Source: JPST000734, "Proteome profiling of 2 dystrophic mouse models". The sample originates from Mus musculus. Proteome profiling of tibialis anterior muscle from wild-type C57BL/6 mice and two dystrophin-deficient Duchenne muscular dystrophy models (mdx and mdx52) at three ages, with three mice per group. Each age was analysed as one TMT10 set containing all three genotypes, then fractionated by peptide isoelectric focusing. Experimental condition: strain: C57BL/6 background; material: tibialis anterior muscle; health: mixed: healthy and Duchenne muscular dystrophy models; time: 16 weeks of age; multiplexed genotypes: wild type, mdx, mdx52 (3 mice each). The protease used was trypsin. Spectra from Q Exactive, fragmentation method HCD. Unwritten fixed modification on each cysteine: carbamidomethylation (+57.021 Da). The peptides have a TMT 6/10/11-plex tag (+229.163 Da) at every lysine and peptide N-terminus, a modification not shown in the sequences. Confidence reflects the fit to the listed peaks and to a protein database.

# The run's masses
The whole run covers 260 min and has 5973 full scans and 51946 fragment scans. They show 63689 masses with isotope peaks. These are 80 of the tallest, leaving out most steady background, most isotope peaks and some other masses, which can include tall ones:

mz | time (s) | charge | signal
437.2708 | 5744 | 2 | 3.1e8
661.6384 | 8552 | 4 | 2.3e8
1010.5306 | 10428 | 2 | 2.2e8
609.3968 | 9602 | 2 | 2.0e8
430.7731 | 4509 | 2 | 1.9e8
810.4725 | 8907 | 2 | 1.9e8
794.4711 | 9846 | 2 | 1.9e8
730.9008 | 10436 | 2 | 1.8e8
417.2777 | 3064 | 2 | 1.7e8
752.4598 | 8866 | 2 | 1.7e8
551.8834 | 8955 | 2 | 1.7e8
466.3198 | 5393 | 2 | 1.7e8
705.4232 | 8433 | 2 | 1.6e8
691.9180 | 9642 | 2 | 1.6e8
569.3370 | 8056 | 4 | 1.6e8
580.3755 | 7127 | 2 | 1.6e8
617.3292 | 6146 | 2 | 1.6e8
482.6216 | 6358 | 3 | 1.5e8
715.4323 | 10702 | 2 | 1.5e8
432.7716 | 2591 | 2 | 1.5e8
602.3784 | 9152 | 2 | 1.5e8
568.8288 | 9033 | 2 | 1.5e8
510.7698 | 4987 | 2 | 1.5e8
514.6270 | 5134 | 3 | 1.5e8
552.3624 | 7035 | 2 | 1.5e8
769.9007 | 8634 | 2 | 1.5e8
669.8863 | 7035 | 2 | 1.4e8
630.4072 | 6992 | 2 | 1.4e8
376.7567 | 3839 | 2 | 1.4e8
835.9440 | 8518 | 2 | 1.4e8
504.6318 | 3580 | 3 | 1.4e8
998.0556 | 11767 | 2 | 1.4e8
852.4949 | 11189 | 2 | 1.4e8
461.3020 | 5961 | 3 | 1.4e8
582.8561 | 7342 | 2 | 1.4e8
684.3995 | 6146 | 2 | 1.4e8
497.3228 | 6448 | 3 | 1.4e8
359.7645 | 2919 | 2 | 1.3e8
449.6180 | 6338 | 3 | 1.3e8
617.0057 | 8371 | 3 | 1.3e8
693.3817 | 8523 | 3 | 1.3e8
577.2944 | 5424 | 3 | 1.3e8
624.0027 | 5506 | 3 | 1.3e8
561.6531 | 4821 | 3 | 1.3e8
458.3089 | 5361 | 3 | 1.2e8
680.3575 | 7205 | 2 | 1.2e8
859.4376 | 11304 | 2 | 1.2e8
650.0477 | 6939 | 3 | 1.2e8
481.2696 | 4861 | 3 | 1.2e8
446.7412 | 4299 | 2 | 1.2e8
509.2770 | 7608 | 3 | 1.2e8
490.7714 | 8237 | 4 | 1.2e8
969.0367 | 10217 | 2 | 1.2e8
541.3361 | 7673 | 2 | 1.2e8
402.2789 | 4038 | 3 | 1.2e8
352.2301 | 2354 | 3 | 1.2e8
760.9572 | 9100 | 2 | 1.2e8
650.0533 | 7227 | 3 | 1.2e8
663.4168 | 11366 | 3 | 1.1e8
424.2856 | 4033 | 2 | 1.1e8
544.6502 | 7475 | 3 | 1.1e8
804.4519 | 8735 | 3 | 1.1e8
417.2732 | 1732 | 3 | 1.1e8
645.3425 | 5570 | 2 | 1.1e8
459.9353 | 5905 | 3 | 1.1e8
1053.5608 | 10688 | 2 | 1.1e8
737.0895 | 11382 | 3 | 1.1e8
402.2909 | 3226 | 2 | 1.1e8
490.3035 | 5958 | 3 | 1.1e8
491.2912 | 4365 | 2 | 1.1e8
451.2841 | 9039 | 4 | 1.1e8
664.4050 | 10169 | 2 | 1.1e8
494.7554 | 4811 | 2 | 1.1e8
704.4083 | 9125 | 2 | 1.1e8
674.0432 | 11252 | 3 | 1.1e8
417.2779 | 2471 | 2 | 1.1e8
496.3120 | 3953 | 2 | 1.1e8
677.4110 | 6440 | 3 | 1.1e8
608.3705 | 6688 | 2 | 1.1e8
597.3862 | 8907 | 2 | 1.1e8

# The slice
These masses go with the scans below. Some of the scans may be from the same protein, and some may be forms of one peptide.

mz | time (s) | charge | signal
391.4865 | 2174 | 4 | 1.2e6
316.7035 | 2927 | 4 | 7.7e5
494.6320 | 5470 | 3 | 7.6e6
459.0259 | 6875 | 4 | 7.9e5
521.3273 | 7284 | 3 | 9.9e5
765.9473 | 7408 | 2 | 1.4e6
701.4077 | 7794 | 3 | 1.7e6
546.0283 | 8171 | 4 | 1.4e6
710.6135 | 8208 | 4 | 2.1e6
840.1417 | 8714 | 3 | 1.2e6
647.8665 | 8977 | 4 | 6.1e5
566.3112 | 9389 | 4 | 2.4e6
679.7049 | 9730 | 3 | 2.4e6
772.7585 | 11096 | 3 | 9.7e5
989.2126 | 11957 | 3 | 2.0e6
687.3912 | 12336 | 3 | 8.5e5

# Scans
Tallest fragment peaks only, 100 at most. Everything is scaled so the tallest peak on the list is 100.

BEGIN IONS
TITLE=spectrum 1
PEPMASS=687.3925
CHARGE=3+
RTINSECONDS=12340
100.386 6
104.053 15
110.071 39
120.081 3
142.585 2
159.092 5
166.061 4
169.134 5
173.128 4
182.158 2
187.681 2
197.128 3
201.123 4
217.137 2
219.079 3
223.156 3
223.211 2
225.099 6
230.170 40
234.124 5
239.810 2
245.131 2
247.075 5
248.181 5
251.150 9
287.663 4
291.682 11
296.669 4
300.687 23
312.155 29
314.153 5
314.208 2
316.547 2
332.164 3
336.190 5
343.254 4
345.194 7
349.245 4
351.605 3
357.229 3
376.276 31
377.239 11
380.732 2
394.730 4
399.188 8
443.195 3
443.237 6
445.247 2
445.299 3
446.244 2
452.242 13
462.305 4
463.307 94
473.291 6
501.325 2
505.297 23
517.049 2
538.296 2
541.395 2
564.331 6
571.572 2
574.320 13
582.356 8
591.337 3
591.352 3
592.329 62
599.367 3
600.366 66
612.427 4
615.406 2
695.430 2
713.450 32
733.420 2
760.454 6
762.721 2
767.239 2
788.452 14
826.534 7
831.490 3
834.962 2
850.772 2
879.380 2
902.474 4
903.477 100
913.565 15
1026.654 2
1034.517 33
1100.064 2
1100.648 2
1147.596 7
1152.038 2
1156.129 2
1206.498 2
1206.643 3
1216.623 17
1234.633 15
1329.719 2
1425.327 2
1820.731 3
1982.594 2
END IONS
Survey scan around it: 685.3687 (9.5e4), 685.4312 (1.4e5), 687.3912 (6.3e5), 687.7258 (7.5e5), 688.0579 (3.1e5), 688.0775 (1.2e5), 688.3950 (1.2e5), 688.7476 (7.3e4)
Ions assigned: 376.276 y1, 463.307 y2, 600.366 y3, 300.687 y3++, 713.450 y4, 357.229 y4++, 826.534 y5, 913.565 y6, 1026.654 y7, 377.239 b1, 505.297 b2, 592.329 b3, 788.452 b5, 903.477 b6, 1034.517 b7, 1147.596 b8, 1234.633 b9, 445.299 y2-H2O, 582.356 y3-H2O, 291.682 y3-H2O++, 695.430 y4-H2O, 574.320 b3-H2O, 1216.623 b9-H2O, 1329.719 b10-H2O, 349.245 a1, 564.331 a3, 760.454 a5, 1206.643 a9, 169.134 int(PV-CO), 173.128 int(LS-CO), 197.128 int(PV), 201.123 int(LS), 217.137 int(ML-CO), 219.079 int(DM-CO), 223.156 int(LH-CO), 225.099 int(HS), 245.131 int(ML), 247.075 int(DM), 251.150 int(LH), 312.155 int(PVD), 314.153 int(MLS-H2O), 314.208 int(LSI), 332.164 int(MLS), 399.188 int(SPVD), 443.195 int(PVDM), 445.247 int(MLSI), 104.053 M immonium, 110.071 H immonium, 120.081 F immonium, 230.170 intact tag
ID: FQSPVDMLSILHSK (0.99)

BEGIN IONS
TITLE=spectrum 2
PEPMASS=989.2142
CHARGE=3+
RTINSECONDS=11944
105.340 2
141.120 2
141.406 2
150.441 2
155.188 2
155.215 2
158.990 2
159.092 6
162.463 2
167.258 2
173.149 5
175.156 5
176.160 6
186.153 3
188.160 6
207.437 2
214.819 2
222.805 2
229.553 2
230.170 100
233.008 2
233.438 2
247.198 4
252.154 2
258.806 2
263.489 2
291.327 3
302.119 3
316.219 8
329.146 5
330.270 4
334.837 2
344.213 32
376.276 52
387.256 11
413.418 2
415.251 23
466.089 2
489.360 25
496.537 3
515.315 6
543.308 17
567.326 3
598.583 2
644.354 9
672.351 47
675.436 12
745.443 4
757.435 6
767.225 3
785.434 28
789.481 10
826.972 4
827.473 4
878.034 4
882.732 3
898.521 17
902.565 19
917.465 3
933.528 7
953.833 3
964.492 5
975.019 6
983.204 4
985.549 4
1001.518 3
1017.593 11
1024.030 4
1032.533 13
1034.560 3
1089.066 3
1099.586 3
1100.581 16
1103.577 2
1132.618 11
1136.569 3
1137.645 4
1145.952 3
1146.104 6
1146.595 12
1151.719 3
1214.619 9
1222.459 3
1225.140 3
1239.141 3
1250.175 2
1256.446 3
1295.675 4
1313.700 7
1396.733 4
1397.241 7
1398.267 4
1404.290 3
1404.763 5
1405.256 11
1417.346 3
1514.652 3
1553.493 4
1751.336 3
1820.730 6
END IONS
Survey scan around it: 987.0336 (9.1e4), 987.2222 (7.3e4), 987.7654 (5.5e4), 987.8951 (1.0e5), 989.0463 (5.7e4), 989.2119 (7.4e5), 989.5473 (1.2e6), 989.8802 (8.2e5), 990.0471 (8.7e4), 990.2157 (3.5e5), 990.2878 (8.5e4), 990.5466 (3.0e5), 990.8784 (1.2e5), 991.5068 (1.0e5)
Ions assigned: 376.276 y1, 489.360 y2, 675.436 y3, 789.481 y4, 902.565 y5, 1017.593 y6, 1132.618 y7, 745.443 y8++, 826.972 y9++, 933.528 y11++, 1034.560 y13++, 344.213 b1, 415.251 b2, 543.308 b3, 672.351 b4, 785.434 b5, 898.521 b6, 985.549 b7, 1100.581 b8, 1214.619 b9, 1313.700 b10, 975.019 b13++, 1032.533 b14++, 1089.066 b15++, 1146.104 b16++, 1239.141 b17++, 1295.675 b18++, 1024.030 b14-NH3++, 316.219 a1, 387.256 a2, 515.315 a3, 644.354 a4, 757.435 a5, 983.204 precursor-H2O+++, 329.146 int(AQE), 159.092 W immonium, 230.170 intact tag, 827.473 y9++ iso1, 1146.595 b16++ iso1
ID: NAQEILSDNVYKDDLNWLK (0.99)

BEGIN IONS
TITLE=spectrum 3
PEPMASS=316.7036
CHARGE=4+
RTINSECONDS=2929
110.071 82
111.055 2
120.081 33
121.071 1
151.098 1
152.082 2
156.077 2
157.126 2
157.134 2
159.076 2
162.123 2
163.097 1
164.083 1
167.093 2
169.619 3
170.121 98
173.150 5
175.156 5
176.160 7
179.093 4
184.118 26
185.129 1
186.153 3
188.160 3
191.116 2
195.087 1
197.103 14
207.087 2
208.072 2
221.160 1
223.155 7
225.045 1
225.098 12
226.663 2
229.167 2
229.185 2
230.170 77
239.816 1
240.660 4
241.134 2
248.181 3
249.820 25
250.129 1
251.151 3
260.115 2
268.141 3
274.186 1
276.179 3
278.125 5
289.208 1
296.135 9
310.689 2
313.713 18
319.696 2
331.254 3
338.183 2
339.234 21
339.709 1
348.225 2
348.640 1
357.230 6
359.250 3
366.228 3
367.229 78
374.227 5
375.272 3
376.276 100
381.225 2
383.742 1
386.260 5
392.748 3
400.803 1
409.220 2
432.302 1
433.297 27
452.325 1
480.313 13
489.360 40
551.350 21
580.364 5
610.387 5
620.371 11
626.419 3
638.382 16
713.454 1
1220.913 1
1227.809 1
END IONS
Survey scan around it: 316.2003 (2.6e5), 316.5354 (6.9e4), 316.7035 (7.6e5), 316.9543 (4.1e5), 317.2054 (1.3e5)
Ions assigned: 376.276 y1, 489.360 y2, 626.419 y3, 313.713 y3++, 713.454 y4, 357.230 y4++, 392.748 y5++, 367.229 b1, 184.118 b1++, 480.313 b2, 240.660 b2++, 551.350 b3, 276.179 b3++, 638.382 b4, 319.696 b4++, 359.250 y1-NH3, 348.225 y4-H2O++, 383.742 y5-H2O++, 620.371 b4-H2O, 310.689 b4-H2O++, 339.234 a1, 610.387 a4, 157.134 int(LA-CO), 159.076 int(AS), 185.129 int(LA), 197.103 int(SH-CO), 207.087 int(SH-H2O), 223.155 int(HI-CO), 225.098 int(SH), 251.151 int(HI), 278.125 int(ASH-H2O), 296.135 int(ASH), 338.183 int(SHI), 409.220 int(LASH), 110.071 H immonium, 230.170 intact tag
ID: HLASHIK (0.99)

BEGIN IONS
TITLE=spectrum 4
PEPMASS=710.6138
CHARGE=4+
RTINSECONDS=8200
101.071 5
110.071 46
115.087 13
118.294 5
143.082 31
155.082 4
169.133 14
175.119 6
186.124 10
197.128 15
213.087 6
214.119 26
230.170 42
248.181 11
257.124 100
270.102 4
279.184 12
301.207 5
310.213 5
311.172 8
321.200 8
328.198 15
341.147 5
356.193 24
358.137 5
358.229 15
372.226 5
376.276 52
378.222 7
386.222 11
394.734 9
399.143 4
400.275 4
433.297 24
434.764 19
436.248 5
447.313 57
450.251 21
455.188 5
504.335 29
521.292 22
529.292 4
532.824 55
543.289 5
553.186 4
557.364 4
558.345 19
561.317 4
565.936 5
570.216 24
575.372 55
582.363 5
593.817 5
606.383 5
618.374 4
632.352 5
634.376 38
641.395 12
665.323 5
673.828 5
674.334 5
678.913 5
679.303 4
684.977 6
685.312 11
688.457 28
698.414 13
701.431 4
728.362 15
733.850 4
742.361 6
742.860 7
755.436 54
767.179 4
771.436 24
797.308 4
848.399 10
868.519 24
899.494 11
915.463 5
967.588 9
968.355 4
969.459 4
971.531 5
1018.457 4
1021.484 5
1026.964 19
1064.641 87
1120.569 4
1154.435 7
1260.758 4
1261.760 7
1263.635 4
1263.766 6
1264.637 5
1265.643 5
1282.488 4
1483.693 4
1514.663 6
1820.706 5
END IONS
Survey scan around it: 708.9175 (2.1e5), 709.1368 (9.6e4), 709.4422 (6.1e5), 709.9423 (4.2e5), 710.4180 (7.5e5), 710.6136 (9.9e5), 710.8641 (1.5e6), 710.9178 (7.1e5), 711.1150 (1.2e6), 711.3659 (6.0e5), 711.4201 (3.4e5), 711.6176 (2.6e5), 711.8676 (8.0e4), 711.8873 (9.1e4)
Ions assigned: 376.276 y1, 447.313 y2, 575.372 y3, 688.457 y4, 358.229 b1, 521.292 b2, 634.376 b3, 771.436 b4, 386.222 b4++, 899.494 b5, 450.251 b5++, 543.289 b6++, 593.817 b7++, 673.828 b8++, 742.361 b9++, 848.399 b11++, 565.936 b11+++, 969.459 b13++, 1026.964 b14++, 684.977 b14+++, 557.364 y3-H2O, 558.345 y3-NH3, 733.850 b9-NH3++, 1018.457 b14-NH3++, 606.383 a3, 341.147 int(PDQ), 358.137 int(DQN), 399.143 int(TCH), 455.188 int(PDQN), 570.216 int(PDQND), 101.071 Q immonium, 110.071 H immonium, 230.170 intact tag, 674.334 b8++ iso1, 685.312 b14+++ iso1, 742.860 b9++ iso1
ID: QYLHQWTCHPDQNDVIQAK (0.99)

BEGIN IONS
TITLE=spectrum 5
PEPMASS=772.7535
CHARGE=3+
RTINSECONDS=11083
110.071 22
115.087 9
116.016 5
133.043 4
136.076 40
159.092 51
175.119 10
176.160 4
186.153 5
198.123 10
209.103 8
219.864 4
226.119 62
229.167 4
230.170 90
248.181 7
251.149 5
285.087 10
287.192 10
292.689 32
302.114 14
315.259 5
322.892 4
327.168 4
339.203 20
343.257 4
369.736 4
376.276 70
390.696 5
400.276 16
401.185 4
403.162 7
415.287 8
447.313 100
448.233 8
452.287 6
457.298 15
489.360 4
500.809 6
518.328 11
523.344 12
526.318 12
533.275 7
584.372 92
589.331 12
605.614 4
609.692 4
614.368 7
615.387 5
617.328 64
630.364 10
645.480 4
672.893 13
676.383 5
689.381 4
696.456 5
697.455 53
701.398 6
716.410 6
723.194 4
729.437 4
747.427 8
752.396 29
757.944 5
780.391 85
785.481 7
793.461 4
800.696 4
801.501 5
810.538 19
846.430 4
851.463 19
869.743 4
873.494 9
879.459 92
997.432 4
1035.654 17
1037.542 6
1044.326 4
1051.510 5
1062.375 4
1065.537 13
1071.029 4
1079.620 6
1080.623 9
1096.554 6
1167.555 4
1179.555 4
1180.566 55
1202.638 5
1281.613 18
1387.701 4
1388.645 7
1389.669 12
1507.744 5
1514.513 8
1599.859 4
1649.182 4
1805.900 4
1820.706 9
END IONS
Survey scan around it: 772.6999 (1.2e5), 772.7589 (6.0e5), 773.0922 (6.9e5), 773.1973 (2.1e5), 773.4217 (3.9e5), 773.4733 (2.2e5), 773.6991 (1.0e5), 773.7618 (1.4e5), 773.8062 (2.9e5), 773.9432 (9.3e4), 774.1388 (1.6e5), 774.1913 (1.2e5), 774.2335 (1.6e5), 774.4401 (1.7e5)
Ions assigned: 376.276 y1, 447.313 y2, 584.372 y3, 292.689 y3++, 697.455 y4, 810.538 y5, 1035.654 y7, 518.328 y7++, 287.192 b1, 400.276 b2, 457.298 b3, 617.328 b4, 780.391 b5, 879.459 b6, 1065.537 b7, 1180.566 b8, 1281.613 b9, 589.331 a4, 752.396 a5, 851.463 a6, 1037.542 a7, 198.123 int(PQ-CO), 209.103 int(HA), 226.119 int(PQ), 251.149 int(LH), 302.114 int(WD), 327.168 int(TPQ), 339.203 int(PQI), 401.185 int(VWD), 403.162 int(WDT), 452.287 int(PQIL), 110.071 H immonium, 133.043 C(cam) immonium, 136.076 Y immonium, 159.092 W immonium, 230.170 intact tag
ID: GIGCYVWDTPQILHAK (0.99)

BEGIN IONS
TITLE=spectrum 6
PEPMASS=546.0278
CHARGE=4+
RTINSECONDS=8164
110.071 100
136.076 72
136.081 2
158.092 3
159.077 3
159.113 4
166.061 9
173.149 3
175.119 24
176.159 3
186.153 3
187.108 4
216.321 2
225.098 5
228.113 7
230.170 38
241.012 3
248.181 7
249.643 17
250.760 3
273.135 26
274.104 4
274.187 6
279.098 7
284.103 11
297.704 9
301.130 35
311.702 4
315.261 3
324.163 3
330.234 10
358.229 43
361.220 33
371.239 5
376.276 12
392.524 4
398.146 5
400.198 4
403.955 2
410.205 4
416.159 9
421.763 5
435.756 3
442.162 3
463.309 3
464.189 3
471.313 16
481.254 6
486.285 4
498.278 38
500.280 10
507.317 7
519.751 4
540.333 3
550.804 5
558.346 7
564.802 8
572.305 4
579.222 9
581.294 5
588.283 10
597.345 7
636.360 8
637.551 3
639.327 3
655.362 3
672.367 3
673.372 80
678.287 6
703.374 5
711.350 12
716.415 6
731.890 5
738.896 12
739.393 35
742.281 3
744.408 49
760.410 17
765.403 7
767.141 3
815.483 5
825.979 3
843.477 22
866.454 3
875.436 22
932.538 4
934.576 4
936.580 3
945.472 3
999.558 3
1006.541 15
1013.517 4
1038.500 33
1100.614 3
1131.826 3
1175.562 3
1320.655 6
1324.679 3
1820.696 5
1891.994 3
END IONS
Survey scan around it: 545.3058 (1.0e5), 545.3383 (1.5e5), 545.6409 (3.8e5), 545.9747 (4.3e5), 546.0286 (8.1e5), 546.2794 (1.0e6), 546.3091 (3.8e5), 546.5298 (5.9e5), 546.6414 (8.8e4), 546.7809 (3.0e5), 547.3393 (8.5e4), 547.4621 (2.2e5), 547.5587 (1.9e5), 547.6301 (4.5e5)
Ions assigned: 175.119 y1, 274.187 y2, 361.220 y3, 498.278 y4, 249.643 y4++, 597.345 y5, 760.410 y6, 875.436 y7, 1038.500 y8, 519.751 y8++, 1175.562 y9, 588.283 y9++, 392.524 y9+++, 358.229 b1, 471.313 b2, 558.346 b3, 673.372 b4, 744.408 b5, 843.477 b6, 1006.541 b7, 572.305 b8++, 711.350 b10++, 158.092 y1-NH3, 481.254 y4-NH3, 540.333 b3-H2O, 655.362 b4-H2O, 330.234 a1, 716.415 a5, 815.483 a6, 159.113 int(SV-CO), 187.108 int(SV), 225.098 int(HS), 273.135 int(YH-CO), 274.104 int(SDA), 279.098 int(YD), 301.130 int(YH), 324.163 int(VHS), 400.198 int(VYH), 416.159 int(HYD), 442.162 int(YDY), 464.189 int(YHY), 579.222 int(YHYD), 110.071 H immonium, 136.076 Y immonium, 230.170 intact tag
ID: QLSDAVYHYDYVHSVR (0.99)

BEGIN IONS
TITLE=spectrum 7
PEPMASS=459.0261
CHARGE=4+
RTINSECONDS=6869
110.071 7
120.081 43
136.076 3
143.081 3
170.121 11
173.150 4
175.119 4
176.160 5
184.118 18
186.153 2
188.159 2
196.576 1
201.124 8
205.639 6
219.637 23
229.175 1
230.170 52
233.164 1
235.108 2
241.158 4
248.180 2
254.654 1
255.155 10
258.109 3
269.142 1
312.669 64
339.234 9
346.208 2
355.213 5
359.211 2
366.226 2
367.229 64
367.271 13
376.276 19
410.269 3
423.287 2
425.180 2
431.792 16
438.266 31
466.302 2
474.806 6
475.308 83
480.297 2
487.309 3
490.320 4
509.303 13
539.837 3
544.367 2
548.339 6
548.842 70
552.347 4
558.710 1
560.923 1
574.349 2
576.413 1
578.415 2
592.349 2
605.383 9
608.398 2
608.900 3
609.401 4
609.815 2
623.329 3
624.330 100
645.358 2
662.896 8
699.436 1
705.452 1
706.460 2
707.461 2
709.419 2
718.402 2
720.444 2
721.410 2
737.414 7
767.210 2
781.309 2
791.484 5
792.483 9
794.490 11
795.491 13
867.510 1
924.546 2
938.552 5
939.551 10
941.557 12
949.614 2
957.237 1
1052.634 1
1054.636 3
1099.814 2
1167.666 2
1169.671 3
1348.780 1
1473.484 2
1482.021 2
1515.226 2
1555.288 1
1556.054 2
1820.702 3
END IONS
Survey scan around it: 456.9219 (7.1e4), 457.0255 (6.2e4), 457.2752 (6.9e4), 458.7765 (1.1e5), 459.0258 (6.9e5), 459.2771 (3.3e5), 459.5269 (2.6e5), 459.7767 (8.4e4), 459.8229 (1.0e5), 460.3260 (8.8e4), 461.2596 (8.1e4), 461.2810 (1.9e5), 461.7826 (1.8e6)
Ions assigned: 376.276 y1, 367.271 y2++, 431.792 y3++, 949.614 y4, 475.308 y4++, 548.842 y5++, 605.383 y6++, 662.896 y7++, 367.229 b1, 184.118 b1++, 438.266 b2, 219.637 b2++, 509.303 b3, 255.155 b3++, 624.330 b4, 312.669 b4++, 737.414 b5, 466.302 y4-H2O++, 539.837 y5-H2O++, 339.234 a1, 410.269 a2, 709.419 a5, 143.081 int(AA), 235.108 int(FS), 258.109 int(AAD), 487.309 int(EK), 721.410 int(FSEK), 110.071 H immonium, 120.081 F immonium, 230.170 intact tag
ID: HAADIFSEKK (0.99)

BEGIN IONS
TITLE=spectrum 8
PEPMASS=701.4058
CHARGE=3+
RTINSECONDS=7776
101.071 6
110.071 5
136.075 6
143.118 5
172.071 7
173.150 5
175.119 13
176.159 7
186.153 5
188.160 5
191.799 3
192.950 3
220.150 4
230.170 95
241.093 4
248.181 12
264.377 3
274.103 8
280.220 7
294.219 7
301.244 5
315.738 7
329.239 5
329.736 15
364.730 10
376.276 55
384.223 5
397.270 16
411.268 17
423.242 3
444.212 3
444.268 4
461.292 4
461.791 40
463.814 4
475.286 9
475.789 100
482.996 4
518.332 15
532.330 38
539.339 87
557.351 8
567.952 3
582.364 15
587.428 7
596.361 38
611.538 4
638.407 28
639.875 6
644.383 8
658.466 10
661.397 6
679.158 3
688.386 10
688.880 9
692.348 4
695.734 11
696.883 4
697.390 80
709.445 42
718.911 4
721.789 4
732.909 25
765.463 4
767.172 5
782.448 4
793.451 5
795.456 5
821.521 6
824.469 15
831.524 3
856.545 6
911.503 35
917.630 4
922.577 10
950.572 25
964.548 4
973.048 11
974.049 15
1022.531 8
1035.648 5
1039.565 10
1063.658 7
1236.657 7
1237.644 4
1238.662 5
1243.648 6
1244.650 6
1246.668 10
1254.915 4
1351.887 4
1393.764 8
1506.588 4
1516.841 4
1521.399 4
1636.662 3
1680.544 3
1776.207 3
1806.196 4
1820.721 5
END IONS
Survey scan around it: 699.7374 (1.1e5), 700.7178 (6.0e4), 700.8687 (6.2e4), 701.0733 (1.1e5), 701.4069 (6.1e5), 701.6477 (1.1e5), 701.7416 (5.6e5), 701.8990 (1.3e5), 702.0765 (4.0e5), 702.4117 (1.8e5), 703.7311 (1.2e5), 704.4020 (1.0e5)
Ions assigned: 376.276 y1, 539.339 y2, 638.407 y3, 709.445 y4, 824.469 y5, 911.503 y6, 1039.565 y7, 587.428 b1, 294.219 b1++, 658.466 b2, 329.736 b2++, 821.521 b3, 411.268 b3++, 950.572 b4, 475.789 b4++, 1063.658 b5, 532.330 b5++, 596.361 b6++, 639.875 b7++, 1393.764 b8, 697.390 b8++, 732.909 b9++, 782.448 b10++, 1022.531 y7-NH3, 688.386 b8-H2O++, 688.880 b8-NH3++, 922.577 a4, 1035.648 a5, 695.734 precursor-NH3+++, 274.103 int(SDA), 444.212 int(LQSD), 101.071 Q immonium, 136.075 Y immonium, 230.170 intact tag
ID: KAYELQSDAVYK (0.99)

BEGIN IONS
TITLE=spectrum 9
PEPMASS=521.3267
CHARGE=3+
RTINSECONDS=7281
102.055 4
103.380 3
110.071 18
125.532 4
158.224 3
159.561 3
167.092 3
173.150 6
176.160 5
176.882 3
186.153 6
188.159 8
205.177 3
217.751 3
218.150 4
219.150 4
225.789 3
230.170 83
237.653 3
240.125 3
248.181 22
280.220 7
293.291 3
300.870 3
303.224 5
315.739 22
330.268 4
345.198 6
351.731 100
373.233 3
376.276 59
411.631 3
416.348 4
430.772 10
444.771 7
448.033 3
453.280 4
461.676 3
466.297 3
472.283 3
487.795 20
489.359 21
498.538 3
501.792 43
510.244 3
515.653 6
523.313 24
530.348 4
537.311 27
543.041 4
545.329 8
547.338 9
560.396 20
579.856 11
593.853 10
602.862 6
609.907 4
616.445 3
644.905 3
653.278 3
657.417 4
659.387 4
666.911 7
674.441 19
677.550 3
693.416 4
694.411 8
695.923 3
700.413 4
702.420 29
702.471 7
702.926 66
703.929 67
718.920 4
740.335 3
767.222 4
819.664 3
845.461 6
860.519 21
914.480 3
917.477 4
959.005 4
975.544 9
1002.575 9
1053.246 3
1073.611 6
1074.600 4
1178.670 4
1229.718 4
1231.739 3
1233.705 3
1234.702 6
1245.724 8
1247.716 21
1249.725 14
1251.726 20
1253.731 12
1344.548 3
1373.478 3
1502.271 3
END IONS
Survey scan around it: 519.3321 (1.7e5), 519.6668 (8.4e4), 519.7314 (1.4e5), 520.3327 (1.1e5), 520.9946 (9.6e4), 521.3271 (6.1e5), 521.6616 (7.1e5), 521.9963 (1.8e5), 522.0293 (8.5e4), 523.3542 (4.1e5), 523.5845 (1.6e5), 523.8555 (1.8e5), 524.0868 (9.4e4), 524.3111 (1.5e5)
Ions assigned: 376.276 y1, 489.359 y2, 560.396 y3, 674.441 y4, 860.519 y5, 975.544 y6, 351.731 b2++, 444.771 b3++, 1002.575 b4, 501.792 b4++, 1073.611 b5, 537.311 b5++, 593.853 b6++, 657.417 y4-NH3, 515.653 precursor-NH3+++, 230.170 intact tag, 1074.600 b5 iso1
ID: KDWNAIK (0.99)

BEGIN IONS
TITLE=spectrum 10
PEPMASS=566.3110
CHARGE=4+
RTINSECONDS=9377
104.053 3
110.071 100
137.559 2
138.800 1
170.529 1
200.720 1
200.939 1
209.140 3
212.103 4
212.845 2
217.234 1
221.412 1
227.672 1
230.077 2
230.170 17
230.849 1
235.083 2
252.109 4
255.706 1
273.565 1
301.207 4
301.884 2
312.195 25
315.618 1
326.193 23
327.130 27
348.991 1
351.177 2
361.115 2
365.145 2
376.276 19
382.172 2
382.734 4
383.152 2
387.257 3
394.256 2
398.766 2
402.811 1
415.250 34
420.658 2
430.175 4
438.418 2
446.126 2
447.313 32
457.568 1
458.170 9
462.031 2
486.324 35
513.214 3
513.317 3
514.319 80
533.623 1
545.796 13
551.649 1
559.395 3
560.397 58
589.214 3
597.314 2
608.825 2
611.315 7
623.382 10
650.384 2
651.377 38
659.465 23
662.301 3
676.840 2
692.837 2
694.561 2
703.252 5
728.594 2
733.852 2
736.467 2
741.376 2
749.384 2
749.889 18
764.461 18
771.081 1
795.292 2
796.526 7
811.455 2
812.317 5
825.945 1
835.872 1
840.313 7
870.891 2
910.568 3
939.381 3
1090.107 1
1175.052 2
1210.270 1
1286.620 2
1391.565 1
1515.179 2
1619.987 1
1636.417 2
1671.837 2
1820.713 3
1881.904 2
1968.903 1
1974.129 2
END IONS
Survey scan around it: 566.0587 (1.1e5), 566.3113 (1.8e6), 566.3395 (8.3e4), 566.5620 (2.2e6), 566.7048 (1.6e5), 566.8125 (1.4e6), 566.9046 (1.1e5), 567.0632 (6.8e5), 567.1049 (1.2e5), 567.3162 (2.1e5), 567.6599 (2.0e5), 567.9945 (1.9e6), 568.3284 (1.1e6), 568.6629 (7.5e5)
Ions assigned: 376.276 y1, 447.313 y2, 560.397 y3, 659.465 y4, 796.526 y5, 398.766 y5++, 910.568 y6, 749.889 y11++, 301.207 b1, 415.250 b2, 514.319 b3, 651.377 b4, 326.193 b4++, 764.461 b5, 382.734 b5++, 545.796 b8++, 611.315 b9++, 676.840 b10++, 733.852 b11++, 741.376 y11-NH3++, 387.257 a2, 486.324 a3, 623.382 a4, 736.467 a5, 212.103 int(PN), 230.077 int(ND), 252.109 int(NH), 327.130 int(PND), 351.177 int(NVH), 361.115 int(NDM), 383.152 int(MNH), 458.170 int(PNDM), 589.214 int(PNDMM), 703.252 int(PNDMMN), 104.053 M immonium, 110.071 H immonium, 230.170 intact tag
ID: ANVHIPNDMMNHVLAK (0.99)

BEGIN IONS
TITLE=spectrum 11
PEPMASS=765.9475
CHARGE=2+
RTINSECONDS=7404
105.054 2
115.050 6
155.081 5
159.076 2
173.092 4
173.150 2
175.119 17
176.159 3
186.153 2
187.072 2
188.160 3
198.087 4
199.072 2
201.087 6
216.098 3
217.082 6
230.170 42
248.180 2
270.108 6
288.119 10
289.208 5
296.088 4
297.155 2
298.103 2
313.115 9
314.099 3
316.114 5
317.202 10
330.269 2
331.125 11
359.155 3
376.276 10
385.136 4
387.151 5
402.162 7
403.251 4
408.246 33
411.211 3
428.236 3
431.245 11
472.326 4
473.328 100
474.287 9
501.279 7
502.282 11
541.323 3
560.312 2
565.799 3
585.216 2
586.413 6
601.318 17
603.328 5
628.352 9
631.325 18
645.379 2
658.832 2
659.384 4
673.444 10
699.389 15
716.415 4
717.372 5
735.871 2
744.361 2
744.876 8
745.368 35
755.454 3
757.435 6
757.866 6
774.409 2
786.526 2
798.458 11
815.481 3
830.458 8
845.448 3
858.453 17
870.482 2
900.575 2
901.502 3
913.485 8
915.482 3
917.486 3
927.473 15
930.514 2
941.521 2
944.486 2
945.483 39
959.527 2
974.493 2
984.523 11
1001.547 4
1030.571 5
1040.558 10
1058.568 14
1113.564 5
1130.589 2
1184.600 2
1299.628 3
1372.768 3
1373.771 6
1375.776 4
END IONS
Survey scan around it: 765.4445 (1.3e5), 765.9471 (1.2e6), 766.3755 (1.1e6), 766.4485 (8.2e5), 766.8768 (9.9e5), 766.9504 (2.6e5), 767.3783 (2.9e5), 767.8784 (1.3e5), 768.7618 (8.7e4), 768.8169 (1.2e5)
Ions assigned: 376.276 y1, 473.328 y2, 586.413 y3, 673.444 y4, 786.526 y5, 900.575 y6, 317.202 b1, 431.245 b2, 502.282 b3, 631.325 b4, 745.368 b5, 858.453 b6, 945.483 b7, 1058.568 b8, 927.473 b7-H2O, 1040.558 b8-H2O, 289.208 a1, 403.251 a2, 474.287 a3, 603.328 a4, 717.372 a5, 830.458 a6, 917.486 a7, 1030.571 a8, 757.435 precursor-NH3++, 173.092 int(AE-CO), 201.087 int(AE), 230.170 intact tag
ID: SNAENISIPK (0.99)

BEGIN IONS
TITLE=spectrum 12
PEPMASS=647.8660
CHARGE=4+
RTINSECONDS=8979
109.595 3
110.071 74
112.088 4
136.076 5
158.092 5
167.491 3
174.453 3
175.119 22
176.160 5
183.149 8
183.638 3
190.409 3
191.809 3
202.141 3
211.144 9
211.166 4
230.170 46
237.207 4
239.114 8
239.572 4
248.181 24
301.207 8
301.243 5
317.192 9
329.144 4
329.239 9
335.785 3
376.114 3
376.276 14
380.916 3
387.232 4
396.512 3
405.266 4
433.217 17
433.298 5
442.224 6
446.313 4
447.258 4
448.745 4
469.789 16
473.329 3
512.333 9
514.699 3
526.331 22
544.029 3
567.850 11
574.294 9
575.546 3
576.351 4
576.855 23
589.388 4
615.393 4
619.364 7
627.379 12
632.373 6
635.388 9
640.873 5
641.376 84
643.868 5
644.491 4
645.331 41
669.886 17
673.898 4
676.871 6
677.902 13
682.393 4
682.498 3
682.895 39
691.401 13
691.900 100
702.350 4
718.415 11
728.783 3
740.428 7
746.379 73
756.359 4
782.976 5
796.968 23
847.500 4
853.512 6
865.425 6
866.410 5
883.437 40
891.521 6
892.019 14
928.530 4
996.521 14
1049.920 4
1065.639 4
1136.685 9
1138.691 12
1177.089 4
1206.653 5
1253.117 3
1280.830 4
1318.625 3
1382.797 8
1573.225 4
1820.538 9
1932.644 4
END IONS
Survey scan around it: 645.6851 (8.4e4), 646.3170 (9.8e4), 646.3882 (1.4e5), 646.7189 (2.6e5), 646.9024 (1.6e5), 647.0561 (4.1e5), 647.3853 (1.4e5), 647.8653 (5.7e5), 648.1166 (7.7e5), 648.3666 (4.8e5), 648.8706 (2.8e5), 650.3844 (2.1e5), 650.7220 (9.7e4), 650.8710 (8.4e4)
Ions assigned: 175.119 y1, 574.294 y5, 645.331 y6, 746.379 y7, 883.437 y8, 442.224 y8++, 996.521 y9, 1206.653 y11, 469.789 b4++, 526.331 b5++, 576.855 b6++, 641.376 b7++, 1382.797 b8, 691.900 b8++, 740.428 b9++, 796.968 b10++, 853.512 b11++, 158.092 y1-NH3, 865.425 y8-H2O, 866.410 y8-NH3, 433.217 y8-H2O++, 567.850 b6-H2O++, 632.373 b7-H2O++, 682.895 b8-H2O++, 183.149 int(PL-CO), 211.144 int(PL), 239.114 int(HT), 329.144 int(AQE), 110.071 H immonium, 112.088 R-NH3 immonium, 136.076 Y immonium, 230.170 intact tag
ID: SKYTLTETPLLHTAQEAAR (0.99)

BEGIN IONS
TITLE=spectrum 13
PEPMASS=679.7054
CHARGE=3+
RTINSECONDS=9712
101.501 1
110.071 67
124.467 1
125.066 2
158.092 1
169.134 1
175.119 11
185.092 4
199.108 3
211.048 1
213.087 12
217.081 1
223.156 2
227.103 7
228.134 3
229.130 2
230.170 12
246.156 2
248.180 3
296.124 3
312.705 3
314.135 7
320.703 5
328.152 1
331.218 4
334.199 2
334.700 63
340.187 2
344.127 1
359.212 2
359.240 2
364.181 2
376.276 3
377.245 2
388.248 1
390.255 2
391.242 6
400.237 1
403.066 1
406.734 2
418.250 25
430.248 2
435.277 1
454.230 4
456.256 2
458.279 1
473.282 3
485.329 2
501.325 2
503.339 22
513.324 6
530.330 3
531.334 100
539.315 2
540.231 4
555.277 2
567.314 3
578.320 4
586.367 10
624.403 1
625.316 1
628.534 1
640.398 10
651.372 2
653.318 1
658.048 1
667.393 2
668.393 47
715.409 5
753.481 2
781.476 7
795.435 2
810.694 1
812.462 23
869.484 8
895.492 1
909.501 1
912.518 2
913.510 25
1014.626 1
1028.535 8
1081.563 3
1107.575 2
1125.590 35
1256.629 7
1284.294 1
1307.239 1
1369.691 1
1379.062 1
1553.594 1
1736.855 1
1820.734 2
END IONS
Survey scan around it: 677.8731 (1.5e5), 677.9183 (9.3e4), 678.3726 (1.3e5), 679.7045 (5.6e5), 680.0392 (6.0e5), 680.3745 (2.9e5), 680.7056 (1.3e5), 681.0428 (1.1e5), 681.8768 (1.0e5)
Ions assigned: 175.119 y1, 246.156 y2, 359.240 y3, 473.282 y4, 586.367 y5, 715.409 y6, 812.462 y7, 406.734 y7++, 913.510 y8, 1028.535 y9, 1125.590 y10, 1256.629 y11, 331.218 b1, 418.250 b2, 531.334 b3, 668.393 b4, 334.700 b4++, 781.476 b5, 391.242 b5++, 912.518 b6, 158.092 y1-NH3, 229.130 y2-NH3, 456.256 y4-NH3, 795.435 y7-NH3, 895.492 y8-H2O, 1107.575 y10-H2O, 400.237 b2-H2O, 513.324 b3-H2O, 390.255 a2, 503.339 a3, 640.398 a4, 753.481 a5, 185.092 int(PD-CO), 199.108 int(TP), 213.087 int(PD), 217.081 int(DT), 227.103 int(PE), 228.134 int(IN), 296.124 int(PDT-H2O), 314.135 int(PDT), 328.152 int(TPE), 340.187 int(PEI), 344.127 int(MPD), 454.230 int(PEIN), 540.231 int(PDTPE), 567.314 int(PEINL), 653.318 int(PDTPEI), 110.071 H immonium, 230.170 intact tag
ID: TSIHIMPDTPEINLAR (0.99)

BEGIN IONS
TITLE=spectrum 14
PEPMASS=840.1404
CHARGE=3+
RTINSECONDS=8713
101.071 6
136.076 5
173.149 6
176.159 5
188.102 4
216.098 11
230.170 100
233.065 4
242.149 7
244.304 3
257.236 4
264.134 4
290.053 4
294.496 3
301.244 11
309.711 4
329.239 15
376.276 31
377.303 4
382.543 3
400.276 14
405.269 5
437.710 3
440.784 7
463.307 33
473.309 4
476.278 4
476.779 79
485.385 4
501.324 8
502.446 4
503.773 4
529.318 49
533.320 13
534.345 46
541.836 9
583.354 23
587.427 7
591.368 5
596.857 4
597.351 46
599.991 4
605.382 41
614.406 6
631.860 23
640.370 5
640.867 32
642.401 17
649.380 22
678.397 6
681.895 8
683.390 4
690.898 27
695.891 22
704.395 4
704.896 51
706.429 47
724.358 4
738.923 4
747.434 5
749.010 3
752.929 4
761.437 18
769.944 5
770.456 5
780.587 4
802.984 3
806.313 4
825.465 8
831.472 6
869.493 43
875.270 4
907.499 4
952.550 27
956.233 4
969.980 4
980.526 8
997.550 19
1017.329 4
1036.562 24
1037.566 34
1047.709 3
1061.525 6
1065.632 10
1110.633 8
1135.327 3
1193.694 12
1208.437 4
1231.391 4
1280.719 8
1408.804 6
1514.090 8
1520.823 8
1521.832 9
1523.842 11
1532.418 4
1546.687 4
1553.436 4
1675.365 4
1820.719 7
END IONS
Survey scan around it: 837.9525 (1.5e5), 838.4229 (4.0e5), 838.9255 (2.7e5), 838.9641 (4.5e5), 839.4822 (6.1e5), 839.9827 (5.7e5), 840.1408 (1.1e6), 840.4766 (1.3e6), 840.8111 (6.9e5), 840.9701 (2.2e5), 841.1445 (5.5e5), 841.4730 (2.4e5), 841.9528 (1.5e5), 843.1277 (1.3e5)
Ions assigned: 376.276 y1, 463.307 y2, 534.345 y3, 605.382 y4, 706.429 y5, 869.493 y6, 997.550 y7, 1110.633 y8, 587.427 b1, 952.550 b4, 476.779 b4++, 1065.632 b5, 533.320 b5++, 1193.694 b6, 597.351 b6++, 1280.719 b7, 640.867 b7++, 704.896 b8++, 761.437 b9++, 825.465 b10++, 980.526 y7-NH3, 631.860 b7-H2O++, 695.891 b8-H2O++, 752.929 b9-NH3++, 188.102 int(QS-CO), 216.098 int(QS), 242.149 int(LQ), 101.071 Q immonium, 136.076 Y immonium, 230.170 intact tag
ID: KSYDLQSQLQYTAASK (0.99)
Probably mixed in: VAEIPFNSTNK (2+), giving 400.276 b2, 529.318 b3, 591.368 y3, 642.401 b4, 678.397 y4, 1036.562 y7

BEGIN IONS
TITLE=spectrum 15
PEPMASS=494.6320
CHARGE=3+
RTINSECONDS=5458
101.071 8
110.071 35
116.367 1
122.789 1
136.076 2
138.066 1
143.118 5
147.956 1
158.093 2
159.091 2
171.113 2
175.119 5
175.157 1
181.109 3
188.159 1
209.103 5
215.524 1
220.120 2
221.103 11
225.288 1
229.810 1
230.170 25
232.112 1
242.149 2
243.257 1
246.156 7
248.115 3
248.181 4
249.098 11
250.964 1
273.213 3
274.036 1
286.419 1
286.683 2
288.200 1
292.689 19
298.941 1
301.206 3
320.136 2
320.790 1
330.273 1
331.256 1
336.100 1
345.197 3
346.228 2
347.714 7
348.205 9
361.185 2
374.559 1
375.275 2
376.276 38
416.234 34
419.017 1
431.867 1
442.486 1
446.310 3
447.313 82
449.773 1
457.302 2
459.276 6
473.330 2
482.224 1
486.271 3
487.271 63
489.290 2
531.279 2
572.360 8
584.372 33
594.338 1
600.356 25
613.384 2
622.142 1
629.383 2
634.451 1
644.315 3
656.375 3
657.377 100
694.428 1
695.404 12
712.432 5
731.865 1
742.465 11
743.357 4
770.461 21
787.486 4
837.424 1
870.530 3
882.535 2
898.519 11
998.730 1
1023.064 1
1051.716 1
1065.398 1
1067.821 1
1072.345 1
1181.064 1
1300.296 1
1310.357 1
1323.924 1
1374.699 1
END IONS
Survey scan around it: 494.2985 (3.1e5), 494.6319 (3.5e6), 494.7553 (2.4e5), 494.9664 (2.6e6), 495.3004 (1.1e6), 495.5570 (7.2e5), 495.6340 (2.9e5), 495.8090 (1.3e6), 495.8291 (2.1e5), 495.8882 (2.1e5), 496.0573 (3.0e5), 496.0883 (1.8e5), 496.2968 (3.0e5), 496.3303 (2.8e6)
Ions assigned: 376.276 y1, 447.313 y2, 584.372 y3, 292.689 y3++, 712.432 y4, 882.535 y6, 301.206 b1, 416.234 b2, 487.271 b3, 600.356 b4, 657.377 b5, 770.461 b6, 898.519 b7, 694.428 y4-H2O, 695.404 y4-NH3, 348.205 y4-NH3++, 273.213 a1, 459.276 a3, 572.360 a4, 629.383 a5, 742.465 a6, 870.530 a7, 143.118 int(IG-CO), 171.113 int(IG), 181.109 int(HA-CO), 209.103 int(HA), 242.149 int(IQ), 101.071 Q immonium, 110.071 H immonium, 230.170 intact tag
ID: ADAIGIQHAK (0.99)

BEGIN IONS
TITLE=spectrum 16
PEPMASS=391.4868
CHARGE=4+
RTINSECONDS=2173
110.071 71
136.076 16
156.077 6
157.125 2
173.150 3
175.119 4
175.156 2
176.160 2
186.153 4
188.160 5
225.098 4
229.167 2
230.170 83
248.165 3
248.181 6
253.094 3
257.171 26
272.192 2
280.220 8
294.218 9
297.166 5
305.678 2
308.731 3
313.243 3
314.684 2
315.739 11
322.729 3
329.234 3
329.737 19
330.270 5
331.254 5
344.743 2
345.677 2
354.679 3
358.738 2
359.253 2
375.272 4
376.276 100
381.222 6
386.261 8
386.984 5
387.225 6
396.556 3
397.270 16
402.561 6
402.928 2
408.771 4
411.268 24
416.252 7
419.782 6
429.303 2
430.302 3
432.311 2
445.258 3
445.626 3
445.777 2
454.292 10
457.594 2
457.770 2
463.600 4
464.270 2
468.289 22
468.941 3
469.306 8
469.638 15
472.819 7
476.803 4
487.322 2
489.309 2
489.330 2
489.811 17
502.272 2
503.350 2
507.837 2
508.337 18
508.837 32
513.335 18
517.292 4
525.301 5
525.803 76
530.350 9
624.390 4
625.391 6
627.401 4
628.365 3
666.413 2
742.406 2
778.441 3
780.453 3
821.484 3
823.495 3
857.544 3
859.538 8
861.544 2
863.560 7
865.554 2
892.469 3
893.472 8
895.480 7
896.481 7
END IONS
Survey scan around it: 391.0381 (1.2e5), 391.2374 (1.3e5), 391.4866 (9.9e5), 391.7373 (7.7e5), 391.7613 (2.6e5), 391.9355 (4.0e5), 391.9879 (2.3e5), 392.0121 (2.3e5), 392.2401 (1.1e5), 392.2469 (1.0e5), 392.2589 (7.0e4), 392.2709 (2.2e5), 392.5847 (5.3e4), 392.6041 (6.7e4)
Ions assigned: 376.276 y1, 513.335 y2, 257.171 y2++, 628.365 y3, 314.684 y3++, 742.406 y4, 294.218 b1++, 329.737 b2++, 411.268 b3++, 468.289 b4++, 525.803 b5++, 396.556 b6+++, 359.253 y1-NH3, 305.678 y3-H2O++, 517.292 b5-NH3++, 386.984 precursor-H2O++++, 225.098 int(DH-CO), 253.094 int(DH), 110.071 H immonium, 136.076 Y immonium, 230.170 intact tag
ID: KAYNDHK (0.99)

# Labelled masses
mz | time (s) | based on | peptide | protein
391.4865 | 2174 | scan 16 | KAYNDHK | Neb
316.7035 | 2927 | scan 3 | HLASHIK | Neb
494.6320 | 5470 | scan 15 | ADAIGIQHAK | Neb
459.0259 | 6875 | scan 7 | HAADIFSEKK | Neb
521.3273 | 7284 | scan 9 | KDWNAIK | Neb
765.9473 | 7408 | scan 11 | SNAENISIPK | Neb
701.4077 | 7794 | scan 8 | KAYELQSDAVYK | Neb
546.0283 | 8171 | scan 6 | QLSDAVYHYDYVHSVR | Neb
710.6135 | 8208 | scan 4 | QYLHQWTCHPDQNDVIQAK | Neb
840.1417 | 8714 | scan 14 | KSYDLQSQLQYTAASK | Neb
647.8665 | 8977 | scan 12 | SKYTLTETPLLHTAQEAAR | Neb
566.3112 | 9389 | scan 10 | ANVHIPNDMMNHVLAK | Neb
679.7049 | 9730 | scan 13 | TSIHIMPDTPEINLAR | Neb
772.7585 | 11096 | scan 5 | GIGCYVWDTPQILHAK | Neb
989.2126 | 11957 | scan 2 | NAQEILSDNVYKDDLNWLK | Neb
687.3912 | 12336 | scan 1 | FQSPVDMLSILHSK | Neb

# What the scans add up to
- Scans 1, 2, 3, 4, 5, 6, 7, 8, 9, 10, 11, 12, 13, 14, 15 and 16: 16 peptides of Nebulin (Neb, A0A571BF58). These scans cover residues 4470-4479, 4530-4536, 4652-4661, 4671-4686, 4781-4794, 4826-4837, 4861-4870, 4906-4931, 5049-5067, 5266-5281, 5313-5363, 5457-5463 and 5632-5647 of its 7523 residues.